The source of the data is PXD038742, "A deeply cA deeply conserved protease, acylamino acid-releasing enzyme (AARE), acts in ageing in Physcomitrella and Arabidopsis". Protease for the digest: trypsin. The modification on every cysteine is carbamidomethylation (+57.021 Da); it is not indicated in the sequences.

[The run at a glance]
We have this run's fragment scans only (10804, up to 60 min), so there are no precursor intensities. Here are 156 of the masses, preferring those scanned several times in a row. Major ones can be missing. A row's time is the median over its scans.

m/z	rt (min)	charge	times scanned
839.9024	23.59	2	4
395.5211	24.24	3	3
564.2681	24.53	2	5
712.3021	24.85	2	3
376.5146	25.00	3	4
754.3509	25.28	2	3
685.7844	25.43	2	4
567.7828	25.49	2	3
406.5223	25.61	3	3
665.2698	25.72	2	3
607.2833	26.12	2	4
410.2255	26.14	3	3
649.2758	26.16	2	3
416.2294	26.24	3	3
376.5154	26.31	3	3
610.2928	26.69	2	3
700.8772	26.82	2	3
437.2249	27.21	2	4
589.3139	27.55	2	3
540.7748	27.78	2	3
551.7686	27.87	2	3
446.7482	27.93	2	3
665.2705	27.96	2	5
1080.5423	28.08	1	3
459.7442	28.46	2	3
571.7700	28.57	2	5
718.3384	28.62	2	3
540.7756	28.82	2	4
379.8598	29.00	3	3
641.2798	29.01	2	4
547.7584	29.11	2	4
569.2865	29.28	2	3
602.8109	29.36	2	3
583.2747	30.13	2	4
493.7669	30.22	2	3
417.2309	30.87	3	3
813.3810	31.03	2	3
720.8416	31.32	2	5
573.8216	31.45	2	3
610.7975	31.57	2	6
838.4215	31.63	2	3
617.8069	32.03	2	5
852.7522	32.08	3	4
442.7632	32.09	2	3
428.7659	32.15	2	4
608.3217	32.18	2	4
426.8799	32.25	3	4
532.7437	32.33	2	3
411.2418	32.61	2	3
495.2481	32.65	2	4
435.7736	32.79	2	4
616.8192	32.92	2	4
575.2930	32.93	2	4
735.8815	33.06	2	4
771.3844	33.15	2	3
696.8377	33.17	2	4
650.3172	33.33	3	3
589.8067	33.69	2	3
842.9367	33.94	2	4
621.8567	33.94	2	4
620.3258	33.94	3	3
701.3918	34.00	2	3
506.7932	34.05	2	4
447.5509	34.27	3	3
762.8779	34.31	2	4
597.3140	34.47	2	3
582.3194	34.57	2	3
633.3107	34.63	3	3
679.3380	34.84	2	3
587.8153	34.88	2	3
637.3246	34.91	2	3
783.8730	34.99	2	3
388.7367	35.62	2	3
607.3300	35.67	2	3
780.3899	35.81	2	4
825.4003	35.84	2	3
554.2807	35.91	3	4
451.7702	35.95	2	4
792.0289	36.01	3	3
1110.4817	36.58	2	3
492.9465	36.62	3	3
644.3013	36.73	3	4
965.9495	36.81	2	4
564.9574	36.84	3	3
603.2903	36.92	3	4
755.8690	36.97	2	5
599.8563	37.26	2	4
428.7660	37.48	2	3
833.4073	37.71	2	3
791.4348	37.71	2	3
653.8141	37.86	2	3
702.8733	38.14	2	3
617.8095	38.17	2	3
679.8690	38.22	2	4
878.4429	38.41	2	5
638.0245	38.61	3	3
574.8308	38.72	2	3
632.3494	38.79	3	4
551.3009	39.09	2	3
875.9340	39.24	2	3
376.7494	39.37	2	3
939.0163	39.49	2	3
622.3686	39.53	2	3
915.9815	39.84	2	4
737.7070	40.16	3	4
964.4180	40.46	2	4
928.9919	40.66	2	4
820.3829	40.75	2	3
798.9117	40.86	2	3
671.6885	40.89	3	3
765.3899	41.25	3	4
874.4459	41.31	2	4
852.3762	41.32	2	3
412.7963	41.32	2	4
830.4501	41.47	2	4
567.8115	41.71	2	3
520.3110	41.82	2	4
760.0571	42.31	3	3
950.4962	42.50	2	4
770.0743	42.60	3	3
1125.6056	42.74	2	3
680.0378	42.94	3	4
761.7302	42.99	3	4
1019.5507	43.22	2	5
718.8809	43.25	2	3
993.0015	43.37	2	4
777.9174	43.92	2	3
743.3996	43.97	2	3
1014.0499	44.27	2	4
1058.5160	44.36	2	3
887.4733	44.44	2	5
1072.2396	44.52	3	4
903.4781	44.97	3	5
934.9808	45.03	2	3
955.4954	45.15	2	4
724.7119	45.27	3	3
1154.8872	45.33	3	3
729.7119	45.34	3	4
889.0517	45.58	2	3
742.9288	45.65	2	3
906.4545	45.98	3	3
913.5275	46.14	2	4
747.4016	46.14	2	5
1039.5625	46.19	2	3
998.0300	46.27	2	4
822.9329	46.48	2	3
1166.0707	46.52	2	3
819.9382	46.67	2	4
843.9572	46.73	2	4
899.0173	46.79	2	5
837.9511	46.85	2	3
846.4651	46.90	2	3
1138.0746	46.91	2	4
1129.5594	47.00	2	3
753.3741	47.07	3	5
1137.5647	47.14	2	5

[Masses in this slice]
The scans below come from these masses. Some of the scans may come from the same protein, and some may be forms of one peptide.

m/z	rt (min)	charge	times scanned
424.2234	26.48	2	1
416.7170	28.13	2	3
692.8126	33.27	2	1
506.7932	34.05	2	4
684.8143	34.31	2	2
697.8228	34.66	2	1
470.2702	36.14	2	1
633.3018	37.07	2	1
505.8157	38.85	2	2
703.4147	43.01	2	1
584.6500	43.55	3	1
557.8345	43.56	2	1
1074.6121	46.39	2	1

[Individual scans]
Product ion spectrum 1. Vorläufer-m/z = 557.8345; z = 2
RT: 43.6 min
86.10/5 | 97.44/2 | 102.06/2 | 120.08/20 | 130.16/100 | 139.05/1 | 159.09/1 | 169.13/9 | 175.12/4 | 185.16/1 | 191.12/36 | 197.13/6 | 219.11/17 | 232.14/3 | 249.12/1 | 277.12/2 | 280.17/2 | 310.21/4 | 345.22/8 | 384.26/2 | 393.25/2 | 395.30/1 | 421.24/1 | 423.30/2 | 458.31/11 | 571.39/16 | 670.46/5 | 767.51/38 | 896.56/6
Putative peptide: AFEPVLLLGR [99%]
Protein: 30S ribosomal protein S9, chloroplastic (LOC112274568, A9RMV9, Physcomitrium patens)
Fragment annotation:
86.10 → Imm-L/I
102.06 → Imm-E
120.08 → Imm-F
169.13 → internal PV-CO
175.12 → y1
191.12 → a2
197.13 → internal PV
219.11 → b2
232.14 → y2
249.12 → internal FE-CO
277.12 → internal FE
310.21 → internal PVL
345.22 → y3
384.26 → y7^2+
423.30 → internal PVLL
458.31 → y4
571.39 → y5
670.46 → y6
767.51 → y7
896.56 → y8

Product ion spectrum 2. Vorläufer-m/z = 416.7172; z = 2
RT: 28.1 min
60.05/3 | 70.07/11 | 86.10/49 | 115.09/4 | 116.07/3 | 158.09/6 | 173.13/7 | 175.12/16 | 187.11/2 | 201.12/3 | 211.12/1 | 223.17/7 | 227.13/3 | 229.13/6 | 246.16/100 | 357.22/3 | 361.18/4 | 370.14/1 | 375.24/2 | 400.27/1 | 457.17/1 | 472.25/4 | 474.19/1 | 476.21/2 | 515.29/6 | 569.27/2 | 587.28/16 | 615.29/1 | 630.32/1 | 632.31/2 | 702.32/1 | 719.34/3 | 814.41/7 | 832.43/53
Putative peptide: ISRDEGR [40%]; or IRSDEGR [15%]; or another sequence or form [45%]
The peaks leave doubt about the order of one residue pair.
Fragment annotation (top candidate):
86.10 → Imm-L/I
158.09 → y1-NH3
173.13 → a2
175.12 → y1
201.12 → b2
357.22 → b3
361.18 → y3
472.25 → b4
476.21 → y4
615.29 → y5-NH3
632.31 → y5
702.32 → y6-NH3
719.34 → y6
832.43 → p

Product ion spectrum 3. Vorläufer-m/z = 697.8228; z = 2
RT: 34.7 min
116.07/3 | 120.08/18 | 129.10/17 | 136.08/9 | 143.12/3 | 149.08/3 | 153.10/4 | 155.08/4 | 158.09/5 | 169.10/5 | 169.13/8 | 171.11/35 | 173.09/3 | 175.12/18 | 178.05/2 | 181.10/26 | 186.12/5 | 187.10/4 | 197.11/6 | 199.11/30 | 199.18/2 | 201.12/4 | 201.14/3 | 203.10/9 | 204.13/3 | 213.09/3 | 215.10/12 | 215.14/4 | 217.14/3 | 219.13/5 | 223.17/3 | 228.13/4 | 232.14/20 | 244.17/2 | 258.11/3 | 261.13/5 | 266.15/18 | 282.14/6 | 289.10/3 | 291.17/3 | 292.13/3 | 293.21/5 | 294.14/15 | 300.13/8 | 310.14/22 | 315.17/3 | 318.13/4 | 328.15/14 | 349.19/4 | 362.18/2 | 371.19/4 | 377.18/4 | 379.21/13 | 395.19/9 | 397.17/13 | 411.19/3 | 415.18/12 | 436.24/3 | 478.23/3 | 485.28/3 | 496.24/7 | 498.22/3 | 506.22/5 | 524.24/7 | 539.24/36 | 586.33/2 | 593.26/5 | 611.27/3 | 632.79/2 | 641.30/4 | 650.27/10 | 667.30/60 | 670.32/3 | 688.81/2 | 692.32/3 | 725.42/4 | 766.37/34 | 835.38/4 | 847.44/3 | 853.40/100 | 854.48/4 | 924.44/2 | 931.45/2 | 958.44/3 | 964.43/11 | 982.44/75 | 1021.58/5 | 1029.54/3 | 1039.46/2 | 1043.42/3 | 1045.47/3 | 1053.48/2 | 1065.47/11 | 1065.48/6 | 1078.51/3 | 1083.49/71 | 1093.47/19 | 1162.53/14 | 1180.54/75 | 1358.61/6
Putative peptide: [+42.0106]-ATPTESVQCFGR [99%]
Protein: 30S ribosomal protein S9, chloroplastic (LOC112274568, A9RMV9, Physcomitrium patens)
Fragment annotation:
120.08 → Imm-F
158.09 → y1-NH3
171.11 → internal TP-CO
175.12 → y1
181.10 → internal TP-H2O
199.11 → internal TP
215.10 → b2
228.13 → internal VQ
232.14 → y2
289.10 → internal QC
294.14 → b3-H2O
310.14 → internal PTE-H2O
315.17 → internal SVQ
318.13 → internal TES
328.15 → internal PTE
362.18 → y3-NH3
379.21 → y3
395.19 → b4-H2O
415.18 → internal PTES
524.24 → b5-H2O
539.24 → y4
611.27 → b6-H2O
632.79 → y11-NH3^2+
641.30 → y11^2+
650.27 → y5-NH3
667.30 → y5
688.81 → p-H2O^2+
766.37 → y6
835.38 → y7-H2O
853.40 → y7
964.43 → y8-H2O
982.44 → y8
1065.48 → y9-H2O
1083.49 → y9
1162.53 → y10-H2O
1180.54 → y10

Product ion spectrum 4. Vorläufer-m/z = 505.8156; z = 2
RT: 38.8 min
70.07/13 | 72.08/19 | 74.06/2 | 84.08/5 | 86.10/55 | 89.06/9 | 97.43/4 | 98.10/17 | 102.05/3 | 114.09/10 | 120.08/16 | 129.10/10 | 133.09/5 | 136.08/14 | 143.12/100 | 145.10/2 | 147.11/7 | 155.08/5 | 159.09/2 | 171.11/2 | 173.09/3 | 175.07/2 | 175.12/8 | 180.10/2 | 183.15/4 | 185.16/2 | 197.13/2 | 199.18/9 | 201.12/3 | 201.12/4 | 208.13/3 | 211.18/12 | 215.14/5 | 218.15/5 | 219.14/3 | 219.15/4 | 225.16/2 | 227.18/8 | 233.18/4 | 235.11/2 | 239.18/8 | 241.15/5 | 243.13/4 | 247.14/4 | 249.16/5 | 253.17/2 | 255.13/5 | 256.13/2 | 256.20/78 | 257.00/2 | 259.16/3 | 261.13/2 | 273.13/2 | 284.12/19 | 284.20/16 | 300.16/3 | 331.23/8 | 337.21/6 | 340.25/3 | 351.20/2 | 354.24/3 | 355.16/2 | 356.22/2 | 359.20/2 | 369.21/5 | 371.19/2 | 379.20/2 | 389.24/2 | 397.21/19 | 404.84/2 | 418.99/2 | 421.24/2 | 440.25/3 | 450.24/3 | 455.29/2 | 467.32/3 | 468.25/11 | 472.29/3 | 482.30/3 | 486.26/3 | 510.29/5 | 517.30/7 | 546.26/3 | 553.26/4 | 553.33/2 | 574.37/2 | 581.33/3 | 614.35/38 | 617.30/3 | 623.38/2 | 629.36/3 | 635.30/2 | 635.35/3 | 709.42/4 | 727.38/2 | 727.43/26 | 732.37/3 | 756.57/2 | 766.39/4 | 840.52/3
Putative peptide: AVLLPELAGK [65%]; or another sequence or form [35%]
Protein: FAD dependent oxidoreductase domain-containing protein (LOC112274237, A0A7I4C9H2, Physcomitrium patens), if the peptide is right
Fragment annotation:
70.07 → Imm-P
72.08 → Imm-V
84.08 → Imm-K-NH3
86.10 → Imm-L/I
102.05 → Imm-E
129.10 → y1-H2O
143.12 → a2
147.11 → y1
171.11 → b2
199.18 → internal LL-CO
215.14 → internal EL-CO
227.18 → internal LL
243.13 → internal EL
256.20 → a3
284.20 → b3
371.19 → internal ELAG
468.25 → internal PELAG
517.30 → y5
614.35 → y6
623.38 → b6
709.42 → y7-H2O
727.43 → y7
840.52 → y8

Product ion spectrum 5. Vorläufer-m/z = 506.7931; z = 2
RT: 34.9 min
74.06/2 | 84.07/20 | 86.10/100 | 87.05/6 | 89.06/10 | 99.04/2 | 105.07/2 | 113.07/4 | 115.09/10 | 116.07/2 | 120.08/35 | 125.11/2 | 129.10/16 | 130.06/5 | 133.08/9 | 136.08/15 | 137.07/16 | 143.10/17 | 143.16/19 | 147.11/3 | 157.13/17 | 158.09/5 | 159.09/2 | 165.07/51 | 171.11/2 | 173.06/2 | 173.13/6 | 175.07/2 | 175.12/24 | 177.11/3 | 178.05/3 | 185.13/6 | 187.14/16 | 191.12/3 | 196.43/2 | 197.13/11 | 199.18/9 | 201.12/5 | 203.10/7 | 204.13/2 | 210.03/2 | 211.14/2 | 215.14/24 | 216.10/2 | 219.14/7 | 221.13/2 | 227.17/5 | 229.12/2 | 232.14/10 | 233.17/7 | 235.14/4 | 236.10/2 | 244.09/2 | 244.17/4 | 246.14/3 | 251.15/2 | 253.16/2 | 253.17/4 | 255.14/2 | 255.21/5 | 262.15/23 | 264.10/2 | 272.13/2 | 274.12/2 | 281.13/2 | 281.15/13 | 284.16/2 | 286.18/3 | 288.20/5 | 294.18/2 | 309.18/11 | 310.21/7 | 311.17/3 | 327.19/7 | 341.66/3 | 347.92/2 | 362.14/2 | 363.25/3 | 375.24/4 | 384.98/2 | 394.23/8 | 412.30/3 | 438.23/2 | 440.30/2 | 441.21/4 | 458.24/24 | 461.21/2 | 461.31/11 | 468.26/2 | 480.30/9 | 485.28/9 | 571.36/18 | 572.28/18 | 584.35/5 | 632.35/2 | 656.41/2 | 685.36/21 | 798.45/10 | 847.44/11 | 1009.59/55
Putative peptide: LTILNPEGR [99%]
Protein: ATP citrate synthase (LOC112275098, A9RFY5, Physcomitrium patens)
Fragment annotation:
74.06 → Imm-T
86.10 → Imm-L/I
158.09 → y1-NH3
175.12 → y1
187.14 → a2
197.13 → b2-H2O
215.14 → b2
232.14 → y2
310.21 → b3-H2O
441.21 → y4-NH3
458.24 → y4
572.28 → y5
685.36 → y6
798.45 → y7

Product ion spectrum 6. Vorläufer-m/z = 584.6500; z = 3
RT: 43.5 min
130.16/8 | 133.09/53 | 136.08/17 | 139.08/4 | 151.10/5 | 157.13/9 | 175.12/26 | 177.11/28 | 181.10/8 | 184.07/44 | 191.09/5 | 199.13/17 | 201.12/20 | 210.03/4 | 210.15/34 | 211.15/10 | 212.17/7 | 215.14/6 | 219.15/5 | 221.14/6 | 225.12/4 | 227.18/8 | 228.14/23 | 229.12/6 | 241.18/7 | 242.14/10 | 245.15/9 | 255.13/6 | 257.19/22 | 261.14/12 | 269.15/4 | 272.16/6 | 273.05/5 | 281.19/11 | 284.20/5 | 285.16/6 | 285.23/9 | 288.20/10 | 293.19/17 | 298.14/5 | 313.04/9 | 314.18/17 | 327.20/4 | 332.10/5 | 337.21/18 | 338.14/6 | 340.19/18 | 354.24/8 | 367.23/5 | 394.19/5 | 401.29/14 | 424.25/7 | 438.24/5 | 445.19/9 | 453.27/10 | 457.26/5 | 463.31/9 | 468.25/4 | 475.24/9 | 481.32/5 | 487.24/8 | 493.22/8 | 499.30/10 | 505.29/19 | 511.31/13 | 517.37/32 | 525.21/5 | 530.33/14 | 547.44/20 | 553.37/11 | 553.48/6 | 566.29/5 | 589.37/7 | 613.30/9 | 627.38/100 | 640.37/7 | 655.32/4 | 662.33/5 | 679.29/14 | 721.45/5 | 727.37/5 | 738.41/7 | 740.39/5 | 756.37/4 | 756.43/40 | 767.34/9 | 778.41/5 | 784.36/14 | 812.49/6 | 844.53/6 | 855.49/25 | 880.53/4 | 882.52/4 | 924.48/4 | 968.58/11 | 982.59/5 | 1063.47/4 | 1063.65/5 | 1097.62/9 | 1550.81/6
Putative peptide: INGCPIELVEPEILR [99%]
Protein: 30S ribosomal protein S9, chloroplastic (LOC112274568, A9RMV9, Physcomitrium patens)
Fragment annotation:
175.12 → y1
285.16 → b3
288.20 → y2
332.10 → internal NGC
340.19 → internal PIE
401.29 → y3
445.19 → b4
453.27 → internal PIEL
525.21 → b5-NH3
530.33 → y4
627.38 → y5
655.32 → b6
738.41 → y6-H2O
756.37 → a7
756.43 → y6
767.34 → b7-NH3
784.36 → b7
855.49 → y7
968.58 → y8
1097.62 → y9

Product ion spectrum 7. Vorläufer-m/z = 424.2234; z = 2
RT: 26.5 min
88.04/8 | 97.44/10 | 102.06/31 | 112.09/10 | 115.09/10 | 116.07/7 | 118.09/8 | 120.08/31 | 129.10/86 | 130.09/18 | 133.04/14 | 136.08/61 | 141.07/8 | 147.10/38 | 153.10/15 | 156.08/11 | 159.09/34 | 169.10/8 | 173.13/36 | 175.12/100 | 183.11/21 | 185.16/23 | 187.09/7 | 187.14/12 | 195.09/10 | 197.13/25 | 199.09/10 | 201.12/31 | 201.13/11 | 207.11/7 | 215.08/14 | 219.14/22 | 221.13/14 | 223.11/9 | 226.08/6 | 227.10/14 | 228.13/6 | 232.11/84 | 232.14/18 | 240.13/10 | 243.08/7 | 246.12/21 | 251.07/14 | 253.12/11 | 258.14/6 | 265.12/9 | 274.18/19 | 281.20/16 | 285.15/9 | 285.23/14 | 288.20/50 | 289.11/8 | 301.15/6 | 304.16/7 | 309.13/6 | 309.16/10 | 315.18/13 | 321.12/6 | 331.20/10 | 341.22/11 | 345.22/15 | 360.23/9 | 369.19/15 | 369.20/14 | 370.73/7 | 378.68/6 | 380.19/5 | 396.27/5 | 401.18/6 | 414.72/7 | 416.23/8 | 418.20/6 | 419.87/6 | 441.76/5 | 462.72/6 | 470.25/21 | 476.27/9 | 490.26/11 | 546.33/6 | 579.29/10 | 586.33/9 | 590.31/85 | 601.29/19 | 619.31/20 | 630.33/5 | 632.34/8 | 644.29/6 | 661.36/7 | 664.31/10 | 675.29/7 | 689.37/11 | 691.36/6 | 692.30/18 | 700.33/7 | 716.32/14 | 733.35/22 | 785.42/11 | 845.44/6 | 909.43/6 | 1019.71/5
Putative peptide: LNESDIR as its M+1 isotope [80%]; or another sequence or form [20%]
Fragment annotation:
88.04 → Imm-D
102.06 → Imm-E
112.09 → Imm-R-NH3
175.12 → y1
228.13 → b2
288.20 → y2
414.72 → p-H2O^2+
490.26 → y4
601.29 → y5-H2O
619.31 → y5
716.32 → y6-NH3
733.35 → y6
Probable second peptide in the scan: CVNMVAR, charge 2, m/z 425.21; its peaks: y3 345.22, y4 476.27, y5 590.31, b6 675.29, y6 689.37

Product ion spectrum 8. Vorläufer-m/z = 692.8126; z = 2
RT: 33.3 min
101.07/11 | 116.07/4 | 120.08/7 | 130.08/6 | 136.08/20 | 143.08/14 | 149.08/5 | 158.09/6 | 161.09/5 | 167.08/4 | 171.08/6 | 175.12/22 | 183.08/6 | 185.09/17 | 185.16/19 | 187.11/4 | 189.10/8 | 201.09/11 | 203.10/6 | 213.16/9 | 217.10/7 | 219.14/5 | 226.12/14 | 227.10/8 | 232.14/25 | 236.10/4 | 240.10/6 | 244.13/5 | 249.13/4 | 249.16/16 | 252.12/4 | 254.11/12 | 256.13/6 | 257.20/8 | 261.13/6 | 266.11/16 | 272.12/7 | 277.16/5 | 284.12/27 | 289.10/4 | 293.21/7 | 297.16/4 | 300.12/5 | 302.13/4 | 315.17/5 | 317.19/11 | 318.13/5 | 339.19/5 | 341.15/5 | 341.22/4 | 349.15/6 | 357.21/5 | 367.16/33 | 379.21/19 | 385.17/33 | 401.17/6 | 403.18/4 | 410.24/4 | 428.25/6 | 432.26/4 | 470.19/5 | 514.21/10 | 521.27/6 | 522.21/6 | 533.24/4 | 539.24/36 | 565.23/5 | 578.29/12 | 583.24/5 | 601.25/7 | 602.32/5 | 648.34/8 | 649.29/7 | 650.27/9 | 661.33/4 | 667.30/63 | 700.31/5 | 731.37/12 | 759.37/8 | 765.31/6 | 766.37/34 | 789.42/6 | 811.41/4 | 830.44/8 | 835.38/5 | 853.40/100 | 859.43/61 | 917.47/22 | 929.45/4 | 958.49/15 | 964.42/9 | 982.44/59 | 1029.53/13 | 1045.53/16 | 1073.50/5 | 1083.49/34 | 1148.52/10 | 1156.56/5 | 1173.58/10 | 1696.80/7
Putative peptide: [+42.0106]-ASTTESVQCFGR [99%]
Protein: a variant or close relative of 30S ribosomal protein S9, chloroplastic (LOC112274568, A9RMV9, Physcomitrium patens)
Fragment annotation:
101.07 → Imm-Q
120.08 → Imm-F
158.09 → y1-NH3
175.12 → y1
183.08 → b2-H2O
185.09 → internal TT-H2O
201.09 → b2
203.10 → internal TT
232.14 → y2
284.12 → b3-H2O
289.10 → internal QC
297.16 → internal SVQ-H2O
300.12 → internal TES-H2O
302.13 → b3
315.17 → internal SVQ
318.13 → internal TES
379.21 → y3
385.17 → b4-H2O
403.18 → b4
514.21 → b5-H2O
522.21 → y4-NH3
533.24 → y9-H2O^2+
539.24 → y4
601.25 → b6-H2O
650.27 → y5-NH3
667.30 → y5
700.31 → b7-H2O
766.37 → y6
835.38 → y7-H2O
853.40 → y7
964.42 → y8-H2O
982.44 → y8
1083.49 → y9
Probable second peptide in the scan: ATALAVPTNDSAVR, charge 2, m/z 693.37; its peaks: b3 244.13, b4 357.21, b5 428.25, y4 432.26, y6 661.33, y8 859.43, y9 958.49, y10 1029.53

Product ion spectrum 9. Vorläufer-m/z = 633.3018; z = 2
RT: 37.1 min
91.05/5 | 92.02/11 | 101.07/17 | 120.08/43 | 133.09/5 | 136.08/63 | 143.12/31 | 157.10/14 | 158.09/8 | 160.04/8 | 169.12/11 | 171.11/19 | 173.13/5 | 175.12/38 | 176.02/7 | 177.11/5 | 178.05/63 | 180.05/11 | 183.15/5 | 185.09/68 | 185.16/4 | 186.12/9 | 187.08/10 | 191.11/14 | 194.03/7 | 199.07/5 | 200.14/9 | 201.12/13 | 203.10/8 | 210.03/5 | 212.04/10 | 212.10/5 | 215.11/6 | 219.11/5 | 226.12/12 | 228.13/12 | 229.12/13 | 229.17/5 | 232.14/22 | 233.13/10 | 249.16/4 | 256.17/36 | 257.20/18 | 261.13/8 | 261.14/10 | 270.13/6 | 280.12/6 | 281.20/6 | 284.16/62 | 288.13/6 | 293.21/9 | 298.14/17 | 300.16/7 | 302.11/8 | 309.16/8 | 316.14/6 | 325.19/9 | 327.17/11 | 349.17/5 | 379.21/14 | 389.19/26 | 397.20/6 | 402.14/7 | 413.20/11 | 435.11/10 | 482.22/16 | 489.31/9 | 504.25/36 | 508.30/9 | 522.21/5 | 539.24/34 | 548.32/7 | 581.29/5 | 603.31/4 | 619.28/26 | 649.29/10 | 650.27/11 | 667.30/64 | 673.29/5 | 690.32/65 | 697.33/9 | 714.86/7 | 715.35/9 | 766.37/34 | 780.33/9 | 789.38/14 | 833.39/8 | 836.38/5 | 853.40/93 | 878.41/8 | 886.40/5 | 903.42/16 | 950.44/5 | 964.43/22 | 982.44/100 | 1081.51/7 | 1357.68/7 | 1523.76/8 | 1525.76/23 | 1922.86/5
Putative peptide: [+42.0106]-AAVESVQCFGR [99%]
Protein: a variant or close relative of 30S ribosomal protein S9, chloroplastic (LOC112274568, A9RMV9, Physcomitrium patens)
Fragment annotation:
101.07 → Imm-Q
120.08 → Imm-F
143.12 → internal AV-CO
157.10 → a2
158.09 → y1-NH3
171.11 → internal AV
175.12 → y1
185.09 → b2
200.14 → internal VQ-CO
201.12 → internal VE-CO
215.11 → y2-NH3
228.13 → internal VQ
229.12 → internal VE
232.14 → y2
256.17 → a3
284.16 → b3
300.16 → internal AVE
379.21 → y3
413.20 → b4
482.22 → b5-H2O
522.21 → y4-NH3
539.24 → y4
581.29 → b6-H2O
650.27 → y5-NH3
667.30 → y5
766.37 → y6
836.38 → y7-NH3
853.40 → y7
964.43 → y8-H2O
982.44 → y8
1081.51 → y9

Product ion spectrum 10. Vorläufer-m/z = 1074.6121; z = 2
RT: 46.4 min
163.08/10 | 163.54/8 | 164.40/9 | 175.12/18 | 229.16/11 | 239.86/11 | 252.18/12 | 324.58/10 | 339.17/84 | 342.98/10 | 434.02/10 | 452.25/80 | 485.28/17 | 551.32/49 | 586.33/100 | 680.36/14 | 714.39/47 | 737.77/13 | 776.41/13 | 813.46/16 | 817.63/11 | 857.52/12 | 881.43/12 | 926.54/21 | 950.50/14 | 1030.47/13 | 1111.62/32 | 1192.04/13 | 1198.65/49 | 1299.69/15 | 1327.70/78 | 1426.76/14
Putative peptide: no peptide assigned

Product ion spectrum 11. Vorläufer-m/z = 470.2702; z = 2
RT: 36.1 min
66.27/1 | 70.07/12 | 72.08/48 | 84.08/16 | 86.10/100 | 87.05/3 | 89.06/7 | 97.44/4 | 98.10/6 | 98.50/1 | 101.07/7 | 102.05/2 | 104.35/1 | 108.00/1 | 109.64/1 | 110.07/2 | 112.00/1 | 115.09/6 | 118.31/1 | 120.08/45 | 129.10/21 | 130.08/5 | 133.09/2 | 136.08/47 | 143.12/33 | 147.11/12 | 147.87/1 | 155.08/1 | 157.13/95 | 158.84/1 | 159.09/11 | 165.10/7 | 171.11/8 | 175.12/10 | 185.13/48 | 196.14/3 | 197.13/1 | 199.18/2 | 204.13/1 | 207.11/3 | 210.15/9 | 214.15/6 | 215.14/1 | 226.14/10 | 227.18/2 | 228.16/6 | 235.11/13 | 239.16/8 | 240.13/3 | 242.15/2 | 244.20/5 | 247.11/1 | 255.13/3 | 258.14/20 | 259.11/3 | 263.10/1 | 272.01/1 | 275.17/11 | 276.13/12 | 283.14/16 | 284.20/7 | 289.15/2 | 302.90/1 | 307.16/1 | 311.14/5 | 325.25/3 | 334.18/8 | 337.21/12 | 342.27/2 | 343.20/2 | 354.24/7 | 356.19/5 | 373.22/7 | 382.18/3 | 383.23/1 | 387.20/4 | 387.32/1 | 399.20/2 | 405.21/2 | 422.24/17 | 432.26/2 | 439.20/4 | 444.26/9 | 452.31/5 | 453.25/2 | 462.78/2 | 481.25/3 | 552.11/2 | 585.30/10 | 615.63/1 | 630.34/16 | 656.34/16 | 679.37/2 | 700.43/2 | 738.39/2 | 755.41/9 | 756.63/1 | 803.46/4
Putative peptide: ALVAYFQK [99%]
Protein: 30S ribosomal protein S9, chloroplastic (LOC112274568, A9RMV9, Physcomitrium patens)
Fragment annotation:
72.08 → Imm-V
84.08 → Imm-K-NH3
86.10 → Imm-L/I
101.07 → Imm-Q
120.08 → Imm-F
129.10 → y1-H2O
136.08 → Imm-Y
143.12 → internal VA-CO
147.11 → y1
157.13 → a2
171.11 → internal VA
185.13 → b2
207.11 → internal AY-CO
235.11 → internal AY
258.14 → y2-NH3
275.17 → y2
276.13 → internal FQ
283.14 → internal YF-CO
284.20 → b3
311.14 → internal YF
334.18 → internal VAY
382.18 → internal AYF
405.21 → y3-NH3
422.24 → y3
439.20 → internal YFQ
481.25 → internal VAYF
585.30 → y4
656.34 → y5
755.41 → y6

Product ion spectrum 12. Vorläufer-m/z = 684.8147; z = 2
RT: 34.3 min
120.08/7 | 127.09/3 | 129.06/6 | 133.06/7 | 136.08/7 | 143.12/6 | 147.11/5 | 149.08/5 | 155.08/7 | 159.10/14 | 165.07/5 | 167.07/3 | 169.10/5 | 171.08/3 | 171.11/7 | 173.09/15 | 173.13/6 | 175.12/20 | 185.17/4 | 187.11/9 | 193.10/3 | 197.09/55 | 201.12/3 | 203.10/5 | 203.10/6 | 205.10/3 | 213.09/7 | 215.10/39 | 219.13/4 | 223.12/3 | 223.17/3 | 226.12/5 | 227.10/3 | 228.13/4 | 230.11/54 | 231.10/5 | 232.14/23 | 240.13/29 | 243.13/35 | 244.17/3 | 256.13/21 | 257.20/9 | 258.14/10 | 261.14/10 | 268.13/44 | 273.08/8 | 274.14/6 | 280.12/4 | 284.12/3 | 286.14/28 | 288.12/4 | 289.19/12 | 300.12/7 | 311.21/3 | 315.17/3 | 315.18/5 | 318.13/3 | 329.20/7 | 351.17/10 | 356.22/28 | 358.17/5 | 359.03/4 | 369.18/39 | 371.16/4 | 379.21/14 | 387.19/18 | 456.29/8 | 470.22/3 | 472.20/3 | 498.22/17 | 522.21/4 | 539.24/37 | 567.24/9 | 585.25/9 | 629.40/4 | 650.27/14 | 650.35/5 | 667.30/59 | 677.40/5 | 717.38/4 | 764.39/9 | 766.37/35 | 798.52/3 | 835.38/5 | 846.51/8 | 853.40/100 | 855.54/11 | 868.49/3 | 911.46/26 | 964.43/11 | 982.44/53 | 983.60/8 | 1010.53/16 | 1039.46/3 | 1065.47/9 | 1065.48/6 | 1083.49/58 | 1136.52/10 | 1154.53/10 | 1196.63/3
Putative peptide: [+42.0106]-ATATESVQCFGR [99%]
Protein: a variant or close relative of 30S ribosomal protein S9, chloroplastic (LOC112274568, A9RMV9, Physcomitrium patens)
Fragment annotation:
120.08 → Imm-F
155.08 → internal TA-H2O
173.09 → internal TA
175.12 → y1
187.11 → a2
197.09 → b2-H2O
215.10 → b2
228.13 → internal VQ
232.14 → y2
256.13 → internal TAT-H2O
258.14 → a3
268.13 → b3-H2O
274.14 → internal TAT
286.14 → b3
300.12 → internal TES-H2O
315.17 → internal SVQ
318.13 → internal TES
369.18 → b4-H2O
379.21 → y3
387.19 → b4
498.22 → b5-H2O
522.21 → y4-NH3
539.24 → y4
585.25 → b6-H2O
650.27 → y5-NH3
667.30 → y5
766.37 → y6
835.38 → y7-H2O
853.40 → y7
964.43 → y8-H2O
982.44 → y8
1065.48 → y9-H2O
1083.49 → y9
1136.52 → y10-H2O
1154.53 → y10

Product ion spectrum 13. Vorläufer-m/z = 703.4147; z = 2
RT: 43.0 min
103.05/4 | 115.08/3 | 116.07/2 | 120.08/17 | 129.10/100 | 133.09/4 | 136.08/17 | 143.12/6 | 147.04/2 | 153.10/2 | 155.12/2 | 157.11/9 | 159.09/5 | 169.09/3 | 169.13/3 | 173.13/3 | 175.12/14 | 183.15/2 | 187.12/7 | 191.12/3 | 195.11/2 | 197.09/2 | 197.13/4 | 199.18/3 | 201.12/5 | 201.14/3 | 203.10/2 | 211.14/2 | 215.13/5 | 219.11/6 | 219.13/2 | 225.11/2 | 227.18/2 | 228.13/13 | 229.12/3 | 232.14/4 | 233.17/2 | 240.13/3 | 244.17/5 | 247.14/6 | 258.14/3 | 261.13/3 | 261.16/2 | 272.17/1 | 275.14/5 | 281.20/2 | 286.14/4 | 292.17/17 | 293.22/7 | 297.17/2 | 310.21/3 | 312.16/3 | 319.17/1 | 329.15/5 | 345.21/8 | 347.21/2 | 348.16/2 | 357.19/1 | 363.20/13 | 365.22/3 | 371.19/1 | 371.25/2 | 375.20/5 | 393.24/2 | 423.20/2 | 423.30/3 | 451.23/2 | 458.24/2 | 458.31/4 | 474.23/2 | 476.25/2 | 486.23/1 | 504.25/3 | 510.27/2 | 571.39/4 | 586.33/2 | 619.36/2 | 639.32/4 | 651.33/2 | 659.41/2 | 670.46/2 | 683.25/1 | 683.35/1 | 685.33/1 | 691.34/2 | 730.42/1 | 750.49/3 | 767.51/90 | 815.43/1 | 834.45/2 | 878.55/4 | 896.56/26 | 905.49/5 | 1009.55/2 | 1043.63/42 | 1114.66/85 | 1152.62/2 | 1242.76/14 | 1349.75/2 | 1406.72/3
Relative to scan 1, this peptide measures about 291.16 Da heavier. Shared peaks include that scan's y1, y2, y4, y5, y6, y7 and y8. Shifted by that mass: that scan's b2 to 510.27 (b4 here).
Putative peptide: YKAFEPVLLLGR [99%]
Protein: 30S ribosomal protein S9, chloroplastic (LOC112274568, A9RMV9, Physcomitrium patens)
Fragment annotation:
120.08 → Imm-F
136.08 → Imm-Y
169.13 → internal PV-CO
175.12 → y1
191.12 → internal AF-CO
197.13 → internal PV
199.18 → internal LL-CO
219.11 → internal AF
227.18 → internal LL
232.14 → y2
275.14 → b2-NH3
292.17 → b2
310.21 → internal PVL
347.21 → internal KAF
348.16 → internal AFE
363.20 → b3
423.30 → internal PVLL
458.31 → y4
476.25 → internal KAFE
510.27 → b4
571.39 → y5
639.32 → b5
670.46 → y6
750.49 → y7-NH3
767.51 → y7
878.55 → y8-H2O
896.56 → y8
1043.63 → y9
1114.66 → y10
1242.76 → y11

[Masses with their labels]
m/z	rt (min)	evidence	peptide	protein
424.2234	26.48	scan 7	LNESDIR as its M+1 isotope (uncertain)	-
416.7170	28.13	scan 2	ISRDEGR (only a guess)	-
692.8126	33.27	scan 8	[+42.0106]-ASTTESVQCFGR	a variant or close relative of 30S ribosomal protein S9, chloroplastic (A9RMV9)
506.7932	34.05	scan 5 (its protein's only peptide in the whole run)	LTILNPEGR	ATP citrate synthase (A9RFY5) (rests on one peptide)
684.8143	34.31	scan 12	[+42.0106]-ATATESVQCFGR	a variant or close relative of 30S ribosomal protein S9, chloroplastic (A9RMV9)
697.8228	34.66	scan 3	[+42.0106]-ATPTESVQCFGR	30S ribosomal protein S9, chloroplastic (A9RMV9)
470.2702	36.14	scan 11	ALVAYFQK	30S ribosomal protein S9, chloroplastic (A9RMV9)
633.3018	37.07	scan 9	[+42.0106]-AAVESVQCFGR	a variant or close relative of 30S ribosomal protein S9, chloroplastic (A9RMV9)
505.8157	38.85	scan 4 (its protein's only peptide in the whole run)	AVLLPELAGK (uncertain)	FAD dependent oxidoreductase domain-containing protein (A0A7I4C9H2), if the peptide is right (rests on one peptide)
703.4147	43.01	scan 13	YKAFEPVLLLGR	30S ribosomal protein S9, chloroplastic (A9RMV9)
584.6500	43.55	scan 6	INGCPIELVEPEILR	30S ribosomal protein S9, chloroplastic (A9RMV9)
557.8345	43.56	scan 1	AFEPVLLLGR	30S ribosomal protein S9, chloroplastic (A9RMV9)
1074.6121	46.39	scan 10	not assigned	-

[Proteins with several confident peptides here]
- Scans 1, 3, 6, 8, 9, 11, 12 and 13: 8 peptides of 30S ribosomal protein S9, chloroplastic (LOC112274568, A9RMV9, Physcomitrium patens) or of its close relatives.